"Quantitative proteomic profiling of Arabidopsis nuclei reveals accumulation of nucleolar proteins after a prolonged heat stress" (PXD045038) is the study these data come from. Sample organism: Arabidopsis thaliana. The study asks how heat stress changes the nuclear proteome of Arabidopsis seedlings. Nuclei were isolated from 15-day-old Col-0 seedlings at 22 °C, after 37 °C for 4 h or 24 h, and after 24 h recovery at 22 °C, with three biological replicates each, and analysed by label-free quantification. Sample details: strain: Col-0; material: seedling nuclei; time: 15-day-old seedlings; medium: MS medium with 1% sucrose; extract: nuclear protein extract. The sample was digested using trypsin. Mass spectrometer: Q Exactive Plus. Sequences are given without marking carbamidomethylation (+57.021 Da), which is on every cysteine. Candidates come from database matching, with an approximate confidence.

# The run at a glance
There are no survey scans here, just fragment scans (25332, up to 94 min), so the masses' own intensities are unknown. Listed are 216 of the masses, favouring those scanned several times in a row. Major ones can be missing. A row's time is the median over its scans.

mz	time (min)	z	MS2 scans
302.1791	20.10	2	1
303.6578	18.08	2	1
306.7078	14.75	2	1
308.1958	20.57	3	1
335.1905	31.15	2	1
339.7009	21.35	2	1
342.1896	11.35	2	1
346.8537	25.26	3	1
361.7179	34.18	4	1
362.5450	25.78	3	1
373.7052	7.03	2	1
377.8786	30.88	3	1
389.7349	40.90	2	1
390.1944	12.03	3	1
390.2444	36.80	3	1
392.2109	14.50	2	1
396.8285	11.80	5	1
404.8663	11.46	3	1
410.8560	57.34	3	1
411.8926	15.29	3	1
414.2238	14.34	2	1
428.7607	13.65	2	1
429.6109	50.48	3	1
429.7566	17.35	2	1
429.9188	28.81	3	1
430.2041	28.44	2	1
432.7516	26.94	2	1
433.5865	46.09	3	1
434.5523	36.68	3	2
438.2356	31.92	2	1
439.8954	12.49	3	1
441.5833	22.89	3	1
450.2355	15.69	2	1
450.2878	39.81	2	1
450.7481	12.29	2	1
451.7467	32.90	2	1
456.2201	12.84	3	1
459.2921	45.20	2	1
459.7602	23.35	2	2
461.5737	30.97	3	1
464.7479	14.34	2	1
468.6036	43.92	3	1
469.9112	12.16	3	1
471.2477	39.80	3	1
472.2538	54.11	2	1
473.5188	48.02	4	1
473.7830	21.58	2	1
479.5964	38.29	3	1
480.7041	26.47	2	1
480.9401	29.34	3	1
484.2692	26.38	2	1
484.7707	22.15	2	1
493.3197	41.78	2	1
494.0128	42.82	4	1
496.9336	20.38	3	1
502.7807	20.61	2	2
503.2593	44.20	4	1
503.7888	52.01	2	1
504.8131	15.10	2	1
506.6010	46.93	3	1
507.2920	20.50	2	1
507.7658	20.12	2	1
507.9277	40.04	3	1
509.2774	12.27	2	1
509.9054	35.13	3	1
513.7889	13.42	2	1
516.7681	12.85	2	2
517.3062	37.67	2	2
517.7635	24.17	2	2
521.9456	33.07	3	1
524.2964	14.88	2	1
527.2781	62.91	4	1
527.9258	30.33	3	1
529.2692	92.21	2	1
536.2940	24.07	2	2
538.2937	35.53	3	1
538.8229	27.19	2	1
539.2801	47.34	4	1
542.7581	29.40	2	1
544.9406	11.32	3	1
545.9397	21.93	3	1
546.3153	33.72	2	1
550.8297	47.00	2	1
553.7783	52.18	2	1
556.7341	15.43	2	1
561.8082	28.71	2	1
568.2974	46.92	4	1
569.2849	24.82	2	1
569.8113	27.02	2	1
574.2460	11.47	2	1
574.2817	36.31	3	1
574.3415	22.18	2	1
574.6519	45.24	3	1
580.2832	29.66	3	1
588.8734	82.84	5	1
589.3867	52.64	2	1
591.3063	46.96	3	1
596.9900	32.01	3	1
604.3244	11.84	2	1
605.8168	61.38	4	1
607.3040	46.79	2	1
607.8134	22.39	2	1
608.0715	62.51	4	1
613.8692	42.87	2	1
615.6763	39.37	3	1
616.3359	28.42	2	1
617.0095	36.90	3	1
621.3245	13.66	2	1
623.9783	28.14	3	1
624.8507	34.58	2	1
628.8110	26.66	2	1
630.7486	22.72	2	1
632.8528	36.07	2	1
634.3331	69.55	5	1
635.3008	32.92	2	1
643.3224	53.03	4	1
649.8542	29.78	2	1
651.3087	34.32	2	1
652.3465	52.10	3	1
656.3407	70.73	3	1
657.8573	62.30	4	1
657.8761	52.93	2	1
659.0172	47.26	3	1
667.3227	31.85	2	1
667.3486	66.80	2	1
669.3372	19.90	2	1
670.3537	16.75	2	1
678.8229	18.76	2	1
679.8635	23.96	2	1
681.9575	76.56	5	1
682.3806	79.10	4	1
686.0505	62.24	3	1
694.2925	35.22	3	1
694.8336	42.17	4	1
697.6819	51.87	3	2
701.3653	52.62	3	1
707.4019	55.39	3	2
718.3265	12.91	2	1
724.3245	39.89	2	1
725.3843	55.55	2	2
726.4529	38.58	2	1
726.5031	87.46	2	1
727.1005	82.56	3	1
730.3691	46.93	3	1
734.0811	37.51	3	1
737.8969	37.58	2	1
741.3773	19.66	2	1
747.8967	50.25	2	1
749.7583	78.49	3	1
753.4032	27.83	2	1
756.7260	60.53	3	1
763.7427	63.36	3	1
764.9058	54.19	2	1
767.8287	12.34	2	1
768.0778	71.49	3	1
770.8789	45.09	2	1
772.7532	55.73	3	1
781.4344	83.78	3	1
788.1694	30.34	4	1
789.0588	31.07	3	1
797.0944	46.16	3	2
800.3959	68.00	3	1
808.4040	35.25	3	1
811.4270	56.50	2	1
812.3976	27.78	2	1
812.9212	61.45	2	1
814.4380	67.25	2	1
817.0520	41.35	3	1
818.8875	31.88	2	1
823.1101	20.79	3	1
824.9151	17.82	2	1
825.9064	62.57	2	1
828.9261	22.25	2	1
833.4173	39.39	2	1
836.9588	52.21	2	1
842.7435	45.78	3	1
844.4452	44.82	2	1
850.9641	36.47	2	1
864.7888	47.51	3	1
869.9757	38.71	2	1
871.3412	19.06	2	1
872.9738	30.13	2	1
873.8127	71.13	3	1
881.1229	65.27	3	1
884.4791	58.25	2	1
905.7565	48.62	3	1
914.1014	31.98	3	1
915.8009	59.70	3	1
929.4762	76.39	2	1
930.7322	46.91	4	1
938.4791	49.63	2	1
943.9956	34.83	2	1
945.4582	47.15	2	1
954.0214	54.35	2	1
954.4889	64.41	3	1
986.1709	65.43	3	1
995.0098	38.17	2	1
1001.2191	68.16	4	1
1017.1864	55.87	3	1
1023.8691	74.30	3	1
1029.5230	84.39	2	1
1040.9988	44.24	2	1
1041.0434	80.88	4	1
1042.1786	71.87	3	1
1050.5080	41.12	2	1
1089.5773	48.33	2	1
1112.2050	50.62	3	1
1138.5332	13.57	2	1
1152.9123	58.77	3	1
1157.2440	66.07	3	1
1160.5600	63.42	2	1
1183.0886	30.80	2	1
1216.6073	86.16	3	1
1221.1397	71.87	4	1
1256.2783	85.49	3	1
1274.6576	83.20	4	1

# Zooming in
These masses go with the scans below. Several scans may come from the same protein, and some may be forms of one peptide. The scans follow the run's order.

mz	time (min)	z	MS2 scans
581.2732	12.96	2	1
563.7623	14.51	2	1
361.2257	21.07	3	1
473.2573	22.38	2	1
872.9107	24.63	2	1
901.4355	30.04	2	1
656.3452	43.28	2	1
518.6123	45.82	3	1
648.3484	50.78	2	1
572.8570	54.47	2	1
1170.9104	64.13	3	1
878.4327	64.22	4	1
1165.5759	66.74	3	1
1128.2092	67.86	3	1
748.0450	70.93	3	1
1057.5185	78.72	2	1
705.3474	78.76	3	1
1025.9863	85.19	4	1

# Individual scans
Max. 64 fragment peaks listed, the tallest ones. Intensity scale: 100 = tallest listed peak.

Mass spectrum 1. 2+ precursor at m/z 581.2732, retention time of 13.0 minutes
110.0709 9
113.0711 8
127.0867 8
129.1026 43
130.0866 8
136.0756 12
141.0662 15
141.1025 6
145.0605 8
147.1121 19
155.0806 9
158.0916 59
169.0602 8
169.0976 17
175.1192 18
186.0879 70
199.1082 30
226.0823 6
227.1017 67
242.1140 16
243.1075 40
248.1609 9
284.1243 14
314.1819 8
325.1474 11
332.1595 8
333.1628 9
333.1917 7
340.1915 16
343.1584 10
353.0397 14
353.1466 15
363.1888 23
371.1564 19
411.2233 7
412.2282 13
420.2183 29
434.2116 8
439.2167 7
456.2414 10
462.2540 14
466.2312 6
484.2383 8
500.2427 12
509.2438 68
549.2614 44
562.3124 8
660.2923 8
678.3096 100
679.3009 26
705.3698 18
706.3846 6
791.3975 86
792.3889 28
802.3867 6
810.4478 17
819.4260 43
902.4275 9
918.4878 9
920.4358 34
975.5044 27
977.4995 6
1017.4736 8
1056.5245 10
Ions assigned: 127.09 internal-GP-CO, 145.06 b2+, 155.08 internal-GP, 158.09 y1-NH3+, 175.12 y1+, 199.11 internal-PE-CO, 227.10 internal-PE, 242.11 b3+, 284.12 internal-GPE, 333.19 y3+, 353.15 b4-H2O+, 371.16 b4+, 420.22 y4+, 466.23 b5-H2O+, 484.24 b5+, 500.24 y9-H2O++, 509.24 y9++, 549.26 y5+, 660.29 y6-H2O+, 678.31 y6+, 791.40 y7+, 902.43 y8-H2O+, 920.44 y8+, 1017.47 y9+
Match: SGPELEESGTR
P(correct): 99%
Other candidates: -
Source protein: Probable plastid-lipid-associated protein 3, chloroplastic (PAP3, O82291)
Apparently also in the isolation window: NAGVNGSVVSEK, charge 2, m/z 580.80; its peaks: 147.11 y1+, 186.09 b2+, 243.11 b3+, 363.19 y3+, 462.25 y4+, 819.43 y8+, 918.49 y9+

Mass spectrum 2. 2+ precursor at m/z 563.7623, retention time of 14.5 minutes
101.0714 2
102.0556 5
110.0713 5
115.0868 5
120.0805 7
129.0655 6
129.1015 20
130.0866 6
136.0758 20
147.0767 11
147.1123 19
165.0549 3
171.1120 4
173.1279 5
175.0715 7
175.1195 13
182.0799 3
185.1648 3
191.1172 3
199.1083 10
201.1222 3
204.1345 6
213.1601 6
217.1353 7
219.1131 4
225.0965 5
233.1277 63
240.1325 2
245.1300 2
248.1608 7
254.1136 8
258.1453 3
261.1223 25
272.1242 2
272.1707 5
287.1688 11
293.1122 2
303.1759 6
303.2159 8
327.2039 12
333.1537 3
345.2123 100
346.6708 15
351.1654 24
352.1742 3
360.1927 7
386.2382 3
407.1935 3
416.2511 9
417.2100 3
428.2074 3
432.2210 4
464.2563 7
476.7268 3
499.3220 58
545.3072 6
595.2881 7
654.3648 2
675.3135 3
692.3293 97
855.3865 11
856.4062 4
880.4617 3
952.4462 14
Ions assigned: 102.06 E immonium, 136.08 Y immonium, 147.08 a2+, 175.07 b2+, 175.12 y1+, 254.11 b3-H2O+, 272.12 b3+, 303.18 y3+, 346.67 y6++, 428.21 y7++, 432.22 y4+, 476.73 y8++, 595.29 y5+, 675.31 y6-NH3+, 692.33 y6+, 855.39 y7+, 952.45 y8+
Match: SSPYPYEGAR
P(correct): 99%
Other candidates: -
Source protein: Protein disulfide-isomerase 2-3 (PDIL2-3, O48773)

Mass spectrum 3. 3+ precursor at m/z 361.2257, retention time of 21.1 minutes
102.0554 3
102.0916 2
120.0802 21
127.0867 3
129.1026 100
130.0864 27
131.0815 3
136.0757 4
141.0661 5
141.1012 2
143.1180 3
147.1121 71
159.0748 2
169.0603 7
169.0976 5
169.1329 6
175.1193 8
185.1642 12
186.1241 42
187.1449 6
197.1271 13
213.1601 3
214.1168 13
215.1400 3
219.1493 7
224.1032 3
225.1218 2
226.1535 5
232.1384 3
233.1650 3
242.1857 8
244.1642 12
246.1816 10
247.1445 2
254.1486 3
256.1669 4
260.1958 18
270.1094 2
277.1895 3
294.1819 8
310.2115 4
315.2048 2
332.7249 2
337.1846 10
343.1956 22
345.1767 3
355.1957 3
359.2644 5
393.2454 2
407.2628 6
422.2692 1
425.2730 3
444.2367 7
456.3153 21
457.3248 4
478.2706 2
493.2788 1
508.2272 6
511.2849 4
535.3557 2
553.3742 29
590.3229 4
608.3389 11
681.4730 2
Ions assigned: 102.06 a1+, 129.10 y1-H2O+, 130.09 y1-NH3+, 147.11 y1+, 159.07 a2+, 169.06 b2-H2O+, 242.19 y2-H2O+, 260.20 y2+, 270.11 b3-H2O+, 277.19 y5++, 294.18 internal-PPV, 310.21 internal-PVI, 332.72 y6-NH3++, 359.26 y3+, 407.26 internal-PPVI, 456.32 y4+, 511.28 b5-H2O+, 553.37 y5+, 608.34 b6-H2O+, 681.47 y6+
Match: EGTLKPPVIK
P(correct): 99%
Other candidates: -
Source protein: Probable plastid-lipid-associated protein 3, chloroplastic (PAP3, O82291)

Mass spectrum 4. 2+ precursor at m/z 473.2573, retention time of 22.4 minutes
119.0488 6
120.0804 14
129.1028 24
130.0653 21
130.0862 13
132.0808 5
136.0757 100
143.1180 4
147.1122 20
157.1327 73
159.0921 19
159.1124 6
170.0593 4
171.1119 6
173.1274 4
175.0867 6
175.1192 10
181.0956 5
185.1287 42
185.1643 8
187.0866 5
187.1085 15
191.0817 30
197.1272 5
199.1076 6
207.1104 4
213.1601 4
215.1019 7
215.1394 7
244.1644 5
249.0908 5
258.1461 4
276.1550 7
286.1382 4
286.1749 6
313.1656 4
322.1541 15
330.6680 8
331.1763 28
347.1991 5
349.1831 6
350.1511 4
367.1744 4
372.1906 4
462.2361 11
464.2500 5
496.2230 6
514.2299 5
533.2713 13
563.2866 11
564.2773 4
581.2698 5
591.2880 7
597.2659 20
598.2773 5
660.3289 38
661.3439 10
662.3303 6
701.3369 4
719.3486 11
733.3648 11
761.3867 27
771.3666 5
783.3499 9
Ions assigned: 129.10 y1-H2O+, 130.09 y1-NH3+, 147.11 y1+, 157.13 a2+, 159.09 W immonium, 185.13 b2+, 258.15 y2-H2O+, 276.16 y2+, 286.17 b3+, 322.15 y5-NH3++, 330.67 y5++, 372.19 y6-H2O++, 462.24 y3+, 464.25 prec-H2O++, 514.23 internal-PTWE, 563.29 y4+, 660.33 y5+, 761.39 y6+
Match: ALTPTWEK
P(correct): 99%
Other candidates: -
Source protein: Protein disulfide-isomerase 2-3 (PDIL2-3, O48773)

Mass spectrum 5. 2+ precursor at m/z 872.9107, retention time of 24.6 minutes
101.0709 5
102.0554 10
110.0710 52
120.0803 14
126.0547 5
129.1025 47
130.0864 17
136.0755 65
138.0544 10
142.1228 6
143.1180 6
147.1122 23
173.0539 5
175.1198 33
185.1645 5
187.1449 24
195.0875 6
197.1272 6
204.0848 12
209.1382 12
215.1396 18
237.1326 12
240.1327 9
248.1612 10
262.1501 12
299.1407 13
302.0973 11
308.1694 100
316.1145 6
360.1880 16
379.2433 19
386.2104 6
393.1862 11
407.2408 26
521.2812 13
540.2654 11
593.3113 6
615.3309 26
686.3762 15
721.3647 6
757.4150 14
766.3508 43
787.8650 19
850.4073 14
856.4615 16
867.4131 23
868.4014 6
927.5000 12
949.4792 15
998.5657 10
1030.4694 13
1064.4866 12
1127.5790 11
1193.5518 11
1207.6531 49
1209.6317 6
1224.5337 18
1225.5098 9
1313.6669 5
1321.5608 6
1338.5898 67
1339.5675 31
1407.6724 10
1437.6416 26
Ions assigned: 101.07 Q immonium, 102.06 E immonium, 110.07 H immonium, 143.12 a2+, 175.12 y1+, 262.15 y2+, 308.17 b3+, 379.24 a4+, 393.19 y3+, 407.24 b4+, 521.28 b5+, 593.31 y5+, 721.36 y6+, 787.87 y13++, 850.41 y7+, 949.48 y8+, 1064.49 y9+, 1224.53 y10+, 1321.56 y11-NH3+, 1338.59 y11+, 1437.64 y12+
Match: LGHVNCDVEQSIMSR
P(correct): 99%
Other candidates: -
Source protein: Protein disulfide-isomerase 2-3 (PDIL2-3, O48773)

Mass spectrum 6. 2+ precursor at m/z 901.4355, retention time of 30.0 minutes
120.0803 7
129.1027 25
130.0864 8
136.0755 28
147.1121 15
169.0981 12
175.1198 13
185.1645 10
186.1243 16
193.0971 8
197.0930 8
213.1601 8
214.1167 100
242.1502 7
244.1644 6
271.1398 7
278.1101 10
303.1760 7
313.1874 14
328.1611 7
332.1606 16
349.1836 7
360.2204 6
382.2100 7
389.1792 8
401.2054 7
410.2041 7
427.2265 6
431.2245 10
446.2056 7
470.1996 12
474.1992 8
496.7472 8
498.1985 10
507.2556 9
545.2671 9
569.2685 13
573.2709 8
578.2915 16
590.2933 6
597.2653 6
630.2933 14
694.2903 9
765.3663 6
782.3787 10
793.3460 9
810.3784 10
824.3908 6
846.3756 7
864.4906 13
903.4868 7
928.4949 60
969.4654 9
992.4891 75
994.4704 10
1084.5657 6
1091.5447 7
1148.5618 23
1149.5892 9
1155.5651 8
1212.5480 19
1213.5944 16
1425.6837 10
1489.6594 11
Ions assigned: 129.10 y1-H2O+, 130.09 y1-NH3+, 136.08 Y immonium, 147.11 y1+, 169.10 internal-PA, 186.12 a2+, 197.09 b2-NH3+, 214.12 b2+, 271.14 internal-NVG, 278.11 internal-GGY, 313.19 b3+, 328.16 internal-NVGG, 332.16 internal-YPA, 360.22 y3+, 389.18 internal-GYPA, 410.20 b5-NH3+, 427.23 b5+, 496.75 y9++, 507.26 y4+, 573.27 b6-NH3+, 578.29 y5+, 590.29 b6+, 630.29 b7-NH3+, 782.38 a8+, 793.35 b8-NH3+, 810.38 b8+, 824.39 y7+, 992.49 y9+, 1091.54 y10-CH4SO+, 1148.56 y11-CH4SO+, 1155.57 y10+, 1212.55 y11+, 1489.66 y14+
Match: VNVGGYGYPAM[+15.9949]VAM[+15.9949]NVK
P(correct): 99%
Other candidates: -
Source protein: Protein disulfide-isomerase 2-3 (PDIL2-3, O48773)

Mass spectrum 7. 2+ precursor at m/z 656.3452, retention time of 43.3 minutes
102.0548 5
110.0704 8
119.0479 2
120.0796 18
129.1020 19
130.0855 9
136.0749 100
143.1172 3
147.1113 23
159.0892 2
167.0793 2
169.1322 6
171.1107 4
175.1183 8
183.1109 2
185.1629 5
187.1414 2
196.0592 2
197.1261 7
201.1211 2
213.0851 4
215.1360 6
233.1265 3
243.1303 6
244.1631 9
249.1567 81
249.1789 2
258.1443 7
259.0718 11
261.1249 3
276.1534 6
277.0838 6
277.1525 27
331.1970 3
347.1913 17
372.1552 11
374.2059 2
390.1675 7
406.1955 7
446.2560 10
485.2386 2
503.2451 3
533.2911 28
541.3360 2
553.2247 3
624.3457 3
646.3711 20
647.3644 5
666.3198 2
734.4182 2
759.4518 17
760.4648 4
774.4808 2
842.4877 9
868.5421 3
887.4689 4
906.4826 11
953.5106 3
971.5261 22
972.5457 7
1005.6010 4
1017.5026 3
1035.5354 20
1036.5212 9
Ions assigned: 102.05 E immonium, 129.10 y1-H2O+, 130.09 y1-NH3+, 136.07 Y immonium, 143.12 internal-VA-CO, 147.11 y1+, 171.11 internal-VA, 183.11 internal-LS-H2O, 201.12 internal-LS, 215.14 internal-LE-CO, 243.13 internal-LE, 249.16 a2+, 258.14 y2-H2O+, 259.07 internal-EM[+15.9949]-H2O, 261.12 internal-M[+15.9949]L, 276.15 y2+, 277.08 internal-EM[+15.9949], 277.15 b2+, 347.19 y3+, 372.16 internal-LEM[+15.9949]-H2O, 374.21 internal-M[+15.9949]LL, 390.17 internal-LEM[+15.9949], 406.20 b3+, 446.26 y4+, 503.25 internal-LEM[+15.9949]L, 533.29 y5+, 553.22 b4+, 624.35 prec-CH4SO++, 646.37 y6+, 666.32 b5+, 759.45 y7+, 842.49 y8-CH4SO+, 906.48 y8+, 971.53 y9-CH4SO+, 1017.50 y9-H2O+, 1035.54 y9+, 1036.52 b9+
Match: YLEM[+15.9949]LLSVAEK
P(correct): 99%
Other candidates: -
Source protein: Protein disulfide-isomerase 2-3 (PDIL2-3, O48773)

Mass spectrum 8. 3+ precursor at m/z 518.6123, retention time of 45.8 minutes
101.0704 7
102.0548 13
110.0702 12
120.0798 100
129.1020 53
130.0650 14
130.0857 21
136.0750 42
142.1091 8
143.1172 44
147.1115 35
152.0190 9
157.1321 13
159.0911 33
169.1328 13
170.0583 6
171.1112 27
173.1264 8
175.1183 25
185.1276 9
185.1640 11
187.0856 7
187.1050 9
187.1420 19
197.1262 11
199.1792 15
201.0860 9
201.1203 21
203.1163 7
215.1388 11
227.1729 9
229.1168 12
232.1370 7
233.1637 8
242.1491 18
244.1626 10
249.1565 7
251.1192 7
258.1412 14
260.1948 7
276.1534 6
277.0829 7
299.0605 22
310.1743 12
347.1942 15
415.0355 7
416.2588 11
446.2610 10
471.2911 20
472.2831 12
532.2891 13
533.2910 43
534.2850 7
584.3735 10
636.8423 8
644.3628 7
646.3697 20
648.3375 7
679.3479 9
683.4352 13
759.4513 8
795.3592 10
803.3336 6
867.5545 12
Against scan 7, this peptide measures about 242.14 Da heavier. Recurring here: scan 7's y1+, y2+, y3+, y4+, y5+, y6+ and y7+. Shifted by that mass: that scan's b3+ to 648.34 (b5+ here), b4+ to 795.36 (b6+ here).
Ions assigned: 102.05 E immonium, 129.10 y1-H2O+, 130.07 y2-NH3++, 130.09 y1-NH3+, 136.08 Y immonium, 147.11 y1+, 258.14 y2-H2O+, 276.15 y2+, 347.19 y3+, 446.26 y4+, 533.29 y5+, 534.29 internal-KYLE, 646.37 y6+, 648.34 b5+, 759.45 y7+, 795.36 b6+
Match: NKYLEM[+15.9949]LLSVAEK
P(correct): 99%
Other candidates: -
Source protein: Protein disulfide-isomerase 2-3 (PDIL2-3, O48773)

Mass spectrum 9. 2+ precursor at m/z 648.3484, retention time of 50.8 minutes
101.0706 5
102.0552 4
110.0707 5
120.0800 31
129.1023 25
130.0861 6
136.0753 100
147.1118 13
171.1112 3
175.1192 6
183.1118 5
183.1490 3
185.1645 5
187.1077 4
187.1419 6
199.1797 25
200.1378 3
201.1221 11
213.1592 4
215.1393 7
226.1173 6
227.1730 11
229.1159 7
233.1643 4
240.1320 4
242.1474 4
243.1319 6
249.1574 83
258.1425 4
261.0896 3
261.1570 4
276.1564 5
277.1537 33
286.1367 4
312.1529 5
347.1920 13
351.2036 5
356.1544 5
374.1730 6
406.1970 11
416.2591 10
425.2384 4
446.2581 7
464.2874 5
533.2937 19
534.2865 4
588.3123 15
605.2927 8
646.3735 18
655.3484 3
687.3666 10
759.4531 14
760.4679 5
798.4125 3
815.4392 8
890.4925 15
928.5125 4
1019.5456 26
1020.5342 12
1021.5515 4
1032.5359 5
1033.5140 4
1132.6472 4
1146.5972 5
Against scan 7, this peptide measures about 15.99 Da lighter. Recurring here: that scan's b3+, y1+, y2+, y3+, y4+, y5+, y6+ and y7+. Moved by the same mass: that scan's b9+ to 1020.53, y8+ to 890.49, y9+ to 1019.55.
Ions assigned: 102.06 E immonium, 129.10 y1-H2O+, 130.09 y1-NH3+, 136.08 Y immonium, 147.11 y1+, 171.11 internal-VA, 183.11 internal-LS-H2O, 187.11 internal-SV, 199.18 internal-LL-CO, 201.12 internal-LS, 215.14 internal-LE-CO, 227.17 internal-LL, 243.13 internal-LE, 249.16 a2+, 258.14 y2-H2O+, 261.09 internal-EM, 276.16 y2+, 277.15 b2+, 347.19 y3+, 374.17 internal-LEM, 406.20 b3+, 446.26 y4+, 533.29 y5+, 646.37 y6+, 759.45 y7+, 890.49 y8+, 1019.55 y9+, 1020.53 b9+, 1132.65 y10+
Match: YLEMLLSVAEK
P(correct): 99%
Other candidates: -
Source protein: Protein disulfide-isomerase 2-3 (PDIL2-3, O48773)

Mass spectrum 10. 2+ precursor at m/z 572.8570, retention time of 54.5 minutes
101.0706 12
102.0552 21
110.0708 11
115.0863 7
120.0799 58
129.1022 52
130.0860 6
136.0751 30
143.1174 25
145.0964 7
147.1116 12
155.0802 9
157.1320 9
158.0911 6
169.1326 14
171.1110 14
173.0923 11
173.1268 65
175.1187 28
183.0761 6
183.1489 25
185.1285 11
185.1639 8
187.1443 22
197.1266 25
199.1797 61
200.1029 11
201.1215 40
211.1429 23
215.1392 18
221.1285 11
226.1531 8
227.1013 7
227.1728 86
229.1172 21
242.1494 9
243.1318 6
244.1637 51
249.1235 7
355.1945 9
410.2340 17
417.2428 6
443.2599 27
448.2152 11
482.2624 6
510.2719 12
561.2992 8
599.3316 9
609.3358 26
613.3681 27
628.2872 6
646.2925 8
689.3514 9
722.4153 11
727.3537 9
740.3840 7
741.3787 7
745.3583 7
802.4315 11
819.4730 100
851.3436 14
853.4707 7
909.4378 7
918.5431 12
Ions assigned: 120.08 F immonium, 158.09 y1-NH3+, 175.12 y1+, 199.18 a2+, 227.17 b2+, 410.23 y7++, 510.27 y4+, 609.34 y5+, 722.42 y6+, 802.43 y7-NH3+, 819.47 y7+, 918.54 y8+
Match: LLVPLVSTFR
P(correct): 99%
Other candidates: -
Source protein: Annexin D6 (ANN6, Q9LX08) (or a close relative)

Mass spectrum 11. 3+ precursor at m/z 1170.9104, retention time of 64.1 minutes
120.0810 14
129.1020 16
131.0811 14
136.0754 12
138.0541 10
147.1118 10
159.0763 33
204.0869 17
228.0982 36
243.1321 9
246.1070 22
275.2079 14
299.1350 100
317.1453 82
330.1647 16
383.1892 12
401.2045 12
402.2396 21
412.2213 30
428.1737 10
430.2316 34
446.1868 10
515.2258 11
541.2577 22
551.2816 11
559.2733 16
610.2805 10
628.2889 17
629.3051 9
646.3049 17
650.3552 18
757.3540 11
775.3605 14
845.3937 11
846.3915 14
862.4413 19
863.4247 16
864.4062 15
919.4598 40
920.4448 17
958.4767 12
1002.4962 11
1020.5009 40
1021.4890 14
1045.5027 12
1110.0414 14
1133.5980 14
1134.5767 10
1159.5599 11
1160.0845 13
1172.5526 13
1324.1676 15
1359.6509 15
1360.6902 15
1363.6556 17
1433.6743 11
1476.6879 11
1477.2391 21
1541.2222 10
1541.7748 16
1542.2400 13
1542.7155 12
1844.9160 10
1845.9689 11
Ions assigned: 120.08 F immonium, 129.10 y1-H2O+, 131.08 a2+, 147.11 y1+, 159.08 b2+, 228.10 b3-H2O+, 243.13 internal-IE, 246.11 b3+, 275.21 y2+, 299.14 b4-H2O+, 317.15 b4+, 330.16 internal-IES, 383.19 y6++, 401.20 internal-SAIE, 412.22 b5-H2O+, 430.23 b5+, 541.26 b6-H2O+, 551.28 y4+, 559.27 b6+, 628.29 b7-H2O+, 646.30 b7+, 650.36 y5+, 775.36 b8-H2O+, 845.39 y7-NH3+, 846.39 b9-H2O+, 862.44 y7+, 864.41 b9+, 919.46 y8+, 958.48 y18++, 1002.50 y9-H2O+, 1020.50 y9+, 1045.50 y20++, 1110.04 y21++, 1133.60 y10+, 1159.56 y22++, 1324.17 y25++, 1359.65 y26++, 1363.66 y12+, 1541.22 y29++, 1844.92 y17+
Match: SASAIESFASELVESSAGPVEVTELTGPDVM[+15.9949]EKK
P(correct): 99%
Other candidates: -
Source protein: Protein disulfide-isomerase 2-3 (PDIL2-3, O48773)

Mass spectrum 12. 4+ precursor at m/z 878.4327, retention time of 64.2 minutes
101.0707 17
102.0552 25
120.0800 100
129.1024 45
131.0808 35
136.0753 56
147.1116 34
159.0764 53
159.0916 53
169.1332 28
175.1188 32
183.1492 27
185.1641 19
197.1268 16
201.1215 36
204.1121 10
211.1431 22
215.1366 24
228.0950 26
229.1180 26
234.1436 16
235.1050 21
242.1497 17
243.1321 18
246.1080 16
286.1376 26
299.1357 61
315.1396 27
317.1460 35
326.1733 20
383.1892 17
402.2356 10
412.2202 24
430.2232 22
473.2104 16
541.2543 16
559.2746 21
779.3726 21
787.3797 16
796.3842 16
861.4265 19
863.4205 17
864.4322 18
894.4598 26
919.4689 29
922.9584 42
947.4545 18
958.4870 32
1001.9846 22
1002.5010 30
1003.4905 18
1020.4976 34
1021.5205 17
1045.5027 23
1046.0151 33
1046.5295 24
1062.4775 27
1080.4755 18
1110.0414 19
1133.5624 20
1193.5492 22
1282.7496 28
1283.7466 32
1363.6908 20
The same neutral mass as scan 11, at another charge and at about the same time. Shared peaks include scan 11's b6+, y1+, y6++, y8+, y9+, y18++, y20++ and y21++.
Ions assigned: 102.06 E immonium, 120.08 F immonium, 129.10 y1-H2O+, 131.08 a2+, 147.11 y1+, 159.08 b2+, 169.13 internal-PV-CO, 197.13 internal-PV, 201.12 internal-VT, 215.14 internal-LT, 228.10 b3-H2O+, 229.12 internal-VE, 235.11 internal-SF, 243.13 internal-IE, 246.11 b3+, 299.14 b4-H2O+, 317.15 b4+, 383.19 y6++, 402.24 a5+, 412.22 b5-H2O+, 430.22 b5+, 541.25 b6-H2O+, 559.27 b6+, 787.38 y14-H2O++, 796.38 y14++, 894.46 y16++, 919.47 y8+, 922.96 y17++, 958.49 y18++, 1001.98 y19++, 1002.50 y9-H2O+, 1003.49 y9-NH3+, 1020.50 y9+, 1045.50 y20++, 1062.48 b11-H2O+, 1080.48 b11+, 1110.04 y21++, 1133.56 y10+, 1193.55 b12+, 1363.69 y12+
Match: SASAIESFASELVESSAGPVEVTELTGPDVM[+15.9949]EKK
P(correct): 99%
Other candidates: -
Source protein: Protein disulfide-isomerase 2-3 (PDIL2-3, O48773)

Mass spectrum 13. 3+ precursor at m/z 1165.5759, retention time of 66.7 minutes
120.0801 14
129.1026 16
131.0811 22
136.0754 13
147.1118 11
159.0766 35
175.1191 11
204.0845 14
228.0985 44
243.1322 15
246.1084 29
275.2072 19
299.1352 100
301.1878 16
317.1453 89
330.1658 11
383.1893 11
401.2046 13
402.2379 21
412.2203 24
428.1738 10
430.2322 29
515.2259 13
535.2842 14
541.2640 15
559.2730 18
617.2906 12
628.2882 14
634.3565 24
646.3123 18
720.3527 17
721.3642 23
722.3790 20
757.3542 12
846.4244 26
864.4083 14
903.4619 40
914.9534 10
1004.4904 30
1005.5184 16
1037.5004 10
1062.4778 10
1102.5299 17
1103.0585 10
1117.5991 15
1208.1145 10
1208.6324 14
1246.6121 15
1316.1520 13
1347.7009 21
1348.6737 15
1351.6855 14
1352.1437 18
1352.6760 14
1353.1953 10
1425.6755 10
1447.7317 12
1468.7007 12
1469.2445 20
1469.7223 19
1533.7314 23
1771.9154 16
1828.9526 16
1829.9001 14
Compared with scan 12, the neutral mass is about 16.00 Da lighter. Shared peaks include that scan's b2+, b3+, b4+, b5+, b6+ and y1+. Shifted by that mass, divided by the ion's charge: that scan's y8+ to 903.46, y9+ to 1004.49, y12+ to 1347.70, y17++ to 914.95.
Ions assigned: 120.08 F immonium, 129.10 y1-H2O+, 131.08 a2+, 147.11 y1+, 159.08 b2+, 228.10 b3-H2O+, 243.13 internal-IE, 246.11 b3+, 275.21 y2+, 299.14 b4-H2O+, 317.15 b4+, 330.17 internal-IES, 383.19 internal-GPVE, 401.20 internal-SAIE, 412.22 b5-H2O+, 430.23 b5+, 535.28 y4+, 541.26 b6-H2O+, 559.27 b6+, 628.29 b7-H2O+, 634.36 y5+, 646.31 b7+, 846.42 y7+, 864.41 b9+, 903.46 y8+, 914.95 y17++, 1004.49 y9+, 1062.48 b11-H2O+, 1117.60 y10+, 1208.11 y23++, 1246.61 y11+, 1316.15 y25++, 1347.70 y12+, 1351.69 y26++, 1468.70 y28++, 1771.92 y16+, 1828.95 y17+
Match: SASAIESFASELVESSAGPVEVTELTGPDVMEKK
P(correct): 99%
Other candidates: -
Source protein: Protein disulfide-isomerase 2-3 (PDIL2-3, O48773)

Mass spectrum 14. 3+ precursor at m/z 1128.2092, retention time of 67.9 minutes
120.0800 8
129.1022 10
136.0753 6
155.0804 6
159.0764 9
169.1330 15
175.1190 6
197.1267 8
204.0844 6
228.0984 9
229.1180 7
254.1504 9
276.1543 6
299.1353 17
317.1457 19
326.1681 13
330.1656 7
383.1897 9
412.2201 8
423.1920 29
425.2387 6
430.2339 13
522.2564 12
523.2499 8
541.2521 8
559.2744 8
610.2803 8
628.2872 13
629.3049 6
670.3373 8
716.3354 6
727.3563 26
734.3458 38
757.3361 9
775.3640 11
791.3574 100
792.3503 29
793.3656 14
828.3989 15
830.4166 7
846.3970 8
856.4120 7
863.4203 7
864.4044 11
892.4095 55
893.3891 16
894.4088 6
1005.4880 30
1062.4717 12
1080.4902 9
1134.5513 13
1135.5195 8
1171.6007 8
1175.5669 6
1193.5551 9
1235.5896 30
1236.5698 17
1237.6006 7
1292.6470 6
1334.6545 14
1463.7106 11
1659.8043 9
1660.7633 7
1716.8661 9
Compared with scan 12, the neutral mass is about 128.10 Da lighter. Shared peaks include that scan's b2+, b4+, b5+, b6+, b11+ and b12+. Shifted by that mass, divided by the ion's charge: that scan's y8+ to 791.36 (y7+ here), y9+ to 892.41 (y8+ here), y10+ to 1005.49 (y9+ here), y12+ to 1235.59 (y11+ here), y16++ to 830.42 (y15++ here).
Ions assigned: 120.08 F immonium, 129.10 y1-H2O+, 155.08 internal-GP, 159.08 b2+, 228.10 b3-H2O+, 229.12 internal-VE, 254.15 internal-GPV, 276.15 y2+, 299.14 b4-H2O+, 317.15 b4+, 330.17 internal-IES, 412.22 b5-H2O+, 423.19 y3+, 425.24 internal-PVEV, 430.23 b5+, 522.26 y4+, 541.25 b6-H2O+, 559.27 b6+, 628.29 b7-H2O+, 716.34 y6-H2O+, 734.35 y6+, 775.36 b8-H2O+, 791.36 y7+, 793.37 b8+, 830.42 y15++, 846.40 b9-H2O+, 864.40 b9+, 892.41 y8+, 1005.49 y9+, 1062.47 b11-H2O+, 1080.49 b11+, 1134.55 y10+, 1175.57 b12-H2O+, 1193.56 b12+, 1235.59 y11+, 1292.65 b13+, 1334.65 y12+, 1463.71 y13+, 1659.80 y15+, 1716.87 y16+
Match: SASAIESFASELVESSAGPVEVTELTGPDVM[+15.9949]EK
P(correct): 99%
Other candidates: -
Source protein: Protein disulfide-isomerase 2-3 (PDIL2-3, O48773)

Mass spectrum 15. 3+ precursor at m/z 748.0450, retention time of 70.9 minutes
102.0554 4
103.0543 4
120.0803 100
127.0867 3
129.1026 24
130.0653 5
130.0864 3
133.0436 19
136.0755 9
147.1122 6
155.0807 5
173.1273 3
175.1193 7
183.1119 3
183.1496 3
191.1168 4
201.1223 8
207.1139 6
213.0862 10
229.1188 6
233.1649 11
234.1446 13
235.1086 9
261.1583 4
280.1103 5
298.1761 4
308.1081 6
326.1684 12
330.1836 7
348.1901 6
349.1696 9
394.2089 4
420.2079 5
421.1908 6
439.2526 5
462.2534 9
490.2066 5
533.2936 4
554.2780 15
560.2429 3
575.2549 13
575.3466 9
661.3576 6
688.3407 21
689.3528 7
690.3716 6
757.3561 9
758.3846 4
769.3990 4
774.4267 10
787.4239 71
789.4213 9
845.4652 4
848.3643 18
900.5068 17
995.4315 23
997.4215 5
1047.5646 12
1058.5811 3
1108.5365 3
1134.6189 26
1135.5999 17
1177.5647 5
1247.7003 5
Ions assigned: 120.08 F immonium, 129.10 y1-H2O+, 130.09 y1-NH3+, 133.04 C(cam) immonium, 147.11 y1+, 173.13 internal-IS-CO, 183.11 internal-IS-H2O, 201.12 internal-IS, 207.11 internal-SF-CO, 213.09 internal-PD, 229.12 internal-DI, 233.16 internal-FI-CO, 234.14 y2+, 235.11 internal-SF, 261.16 internal-FI, 326.17 internal-LPD, 348.19 internal-FIS, 349.17 y3+, 394.21 y7++, 421.19 internal-ICF, 439.25 internal-LPDI, 462.25 y4+, 554.28 internal-PDILD, 575.25 b6+, 575.35 y5+, 688.34 b7+, 690.37 y6+, 769.40 y7-H2O+, 787.42 y7+, 848.36 b8+, 900.51 y8+, 995.43 b9+, 1047.56 y9+, 1108.54 b10+, 1134.62 y10+, 1177.56 b11-H2O+, 1247.70 y11+
Match: KCGSAAICFISFLPDILDSK
P(correct): 99%
Other candidates: -
Source protein: Protein disulfide-isomerase 2-3 (PDIL2-3, O48773)

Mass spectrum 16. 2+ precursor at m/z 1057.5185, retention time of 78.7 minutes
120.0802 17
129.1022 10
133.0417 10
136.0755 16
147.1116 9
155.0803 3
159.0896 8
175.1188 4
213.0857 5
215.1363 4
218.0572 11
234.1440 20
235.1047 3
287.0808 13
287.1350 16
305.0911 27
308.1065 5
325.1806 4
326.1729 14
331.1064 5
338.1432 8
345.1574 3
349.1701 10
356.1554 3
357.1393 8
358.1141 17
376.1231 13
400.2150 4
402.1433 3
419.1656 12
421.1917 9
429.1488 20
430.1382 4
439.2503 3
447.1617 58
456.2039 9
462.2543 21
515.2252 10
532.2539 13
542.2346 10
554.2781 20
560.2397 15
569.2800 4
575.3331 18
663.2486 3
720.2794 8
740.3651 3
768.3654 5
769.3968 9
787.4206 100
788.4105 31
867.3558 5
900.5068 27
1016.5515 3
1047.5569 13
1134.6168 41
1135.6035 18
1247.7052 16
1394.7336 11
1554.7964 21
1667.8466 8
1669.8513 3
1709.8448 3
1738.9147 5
Compared with scan 15, this peptide measures about 128.09 Da lighter. Shared peaks include scan 15's y3+, y4+, y5+, y7+, y8+, y9+, y10+ and y11+. Shifted by that mass: scan 15's b6+ to 447.16 (b5+ here), b7+ to 560.24 (b6+ here), b8+ to 720.28 (b7+ here), b9+ to 867.36 (b8+ here).
Ions assigned: 120.08 F immonium, 129.10 y1-H2O+, 133.04 a1+, 147.11 y1+, 213.09 internal-PD, 218.06 b2+, 234.14 y2+, 235.10 internal-SF, 287.08 b3-H2O+, 287.14 internal-GSAA, 305.09 b3+, 308.11 internal-CF, 345.16 internal-AIC, 349.17 y3+, 358.11 b4-H2O+, 376.12 b4+, 421.19 internal-ICF, 429.15 b5-H2O+, 439.25 internal-LPDI, 447.16 b5+, 462.25 y4+, 532.25 a6+, 542.23 b6-H2O+, 554.28 internal-PDILD, 560.24 b6+, 575.33 y5+, 720.28 b7+, 769.40 y7-H2O+, 787.42 y7+, 867.36 b8+, 900.51 y8+, 1047.56 y9+, 1134.62 y10+, 1247.71 y11+, 1394.73 y12+, 1554.80 y13+, 1667.85 y14+, 1738.91 y15+
Match: CGSAAICFISFLPDILDSK
P(correct): 99%
Other candidates: -
Source protein: Protein disulfide-isomerase 2-3 (PDIL2-3, O48773)

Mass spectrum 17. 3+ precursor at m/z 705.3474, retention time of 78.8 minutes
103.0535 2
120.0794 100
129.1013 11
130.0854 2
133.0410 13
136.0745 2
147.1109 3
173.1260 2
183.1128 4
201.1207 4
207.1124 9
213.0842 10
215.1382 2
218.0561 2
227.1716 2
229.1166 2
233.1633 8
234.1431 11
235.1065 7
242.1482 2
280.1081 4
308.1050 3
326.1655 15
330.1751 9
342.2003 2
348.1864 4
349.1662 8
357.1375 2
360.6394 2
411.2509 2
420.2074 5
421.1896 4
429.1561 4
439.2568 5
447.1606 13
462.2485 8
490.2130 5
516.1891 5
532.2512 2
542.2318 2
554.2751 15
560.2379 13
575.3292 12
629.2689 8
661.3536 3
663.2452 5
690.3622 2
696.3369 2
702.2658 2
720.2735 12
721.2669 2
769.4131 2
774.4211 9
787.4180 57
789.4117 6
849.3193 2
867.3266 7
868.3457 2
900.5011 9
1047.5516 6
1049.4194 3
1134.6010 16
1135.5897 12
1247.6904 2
The same neutral mass as scan 16, in a different charge state and at about the same time. Recurring here: that scan's y3+, y4+, y5+, y7+, y8+, y9+, y10+ and y11+.
Ions assigned: 120.08 F immonium, 129.10 y1-H2O+, 130.09 y1-NH3+, 133.04 a1+, 147.11 y1+, 173.13 internal-IS-CO, 183.11 internal-IS-H2O, 201.12 internal-IS, 207.11 internal-SF-CO, 213.08 internal-PD, 218.06 b2+, 227.17 internal-IL, 229.12 internal-DI, 234.14 y2+, 235.11 internal-SF, 280.11 internal-CF-CO, 308.11 internal-CF, 326.17 internal-LPD, 330.18 internal-FIS-H2O, 342.20 internal-DIL, 348.19 internal-FIS, 349.17 y3+, 429.16 b5-H2O+, 447.16 b5+, 462.25 y4+, 532.25 a6+, 542.23 b6-H2O+, 554.28 internal-PDILD, 560.24 b6+, 575.33 y5+, 690.36 y6+, 702.27 b7-H2O+, 720.27 b7+, 769.41 y7-H2O+, 787.42 y7+, 849.32 b8-H2O+, 867.33 b8+, 900.50 y8+, 1047.55 y9+, 1134.60 y10+, 1247.69 y11+
Match: CGSAAICFISFLPDILDSK
P(correct): 99%
Other candidates: -
Source protein: Protein disulfide-isomerase 2-3 (PDIL2-3, O48773)

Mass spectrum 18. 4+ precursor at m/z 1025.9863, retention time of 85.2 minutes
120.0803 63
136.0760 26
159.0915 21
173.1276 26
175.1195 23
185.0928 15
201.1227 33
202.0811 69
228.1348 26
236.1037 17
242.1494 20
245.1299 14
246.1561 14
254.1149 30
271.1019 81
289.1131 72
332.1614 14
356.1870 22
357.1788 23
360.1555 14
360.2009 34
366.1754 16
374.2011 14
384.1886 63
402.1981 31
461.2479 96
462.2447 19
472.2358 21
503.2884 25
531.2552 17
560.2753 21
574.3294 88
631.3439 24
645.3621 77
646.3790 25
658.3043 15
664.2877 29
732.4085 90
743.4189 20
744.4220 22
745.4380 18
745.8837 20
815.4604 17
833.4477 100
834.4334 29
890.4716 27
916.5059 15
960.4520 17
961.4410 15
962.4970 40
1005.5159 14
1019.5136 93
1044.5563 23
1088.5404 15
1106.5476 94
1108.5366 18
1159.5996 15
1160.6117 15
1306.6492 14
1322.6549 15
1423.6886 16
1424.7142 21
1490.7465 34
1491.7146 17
Ions assigned: none made
Match: unknown

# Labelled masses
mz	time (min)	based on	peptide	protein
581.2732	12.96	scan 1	SGPELEESGTR	PAP3
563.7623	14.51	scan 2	SSPYPYEGAR	PDIL2-3
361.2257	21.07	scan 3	EGTLKPPVIK	PAP3
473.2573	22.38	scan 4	ALTPTWEK	PDIL2-3
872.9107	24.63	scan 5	LGHVNCDVEQSIMSR	PDIL2-3
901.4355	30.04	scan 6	VNVGGYGYPAM[+15.9949]VAM[+15.9949]NVK	PDIL2-3
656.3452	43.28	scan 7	YLEM[+15.9949]LLSVAEK	PDIL2-3
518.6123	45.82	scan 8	NKYLEM[+15.9949]LLSVAEK	PDIL2-3
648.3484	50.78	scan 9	YLEMLLSVAEK	PDIL2-3
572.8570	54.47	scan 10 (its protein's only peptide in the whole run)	LLVPLVSTFR	ANN6 (or a close relative) (rests on one peptide)
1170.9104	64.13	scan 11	SASAIESFASELVESSAGPVEVTELTGPDVM[+15.9949]EKK	PDIL2-3
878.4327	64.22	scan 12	SASAIESFASELVESSAGPVEVTELTGPDVM[+15.9949]EKK	PDIL2-3
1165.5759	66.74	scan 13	SASAIESFASELVESSAGPVEVTELTGPDVMEKK	PDIL2-3
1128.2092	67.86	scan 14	SASAIESFASELVESSAGPVEVTELTGPDVM[+15.9949]EK	PDIL2-3
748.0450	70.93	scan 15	KCGSAAICFISFLPDILDSK	PDIL2-3
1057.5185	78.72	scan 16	CGSAAICFISFLPDILDSK	PDIL2-3
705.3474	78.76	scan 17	CGSAAICFISFLPDILDSK	PDIL2-3
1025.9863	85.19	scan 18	not assigned	-

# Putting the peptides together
- Scans 1 and 3: 2 peptides of Probable plastid-lipid-associated protein 3, chloroplastic (PAP3, O82291). These scans cover residues 105-115 and 278-287 of its 376 residues.
- Scans 2, 4, 5, 6, 7, 8, 9, 11, 12, 13, 14, 15, 16 and 17: 10 peptides of Protein disulfide-isomerase 2-3 (PDIL2-3, O48773). These scans cover residues 65-72, 215-229, 246-308, 313-325 and 348-364 of its 440 residues.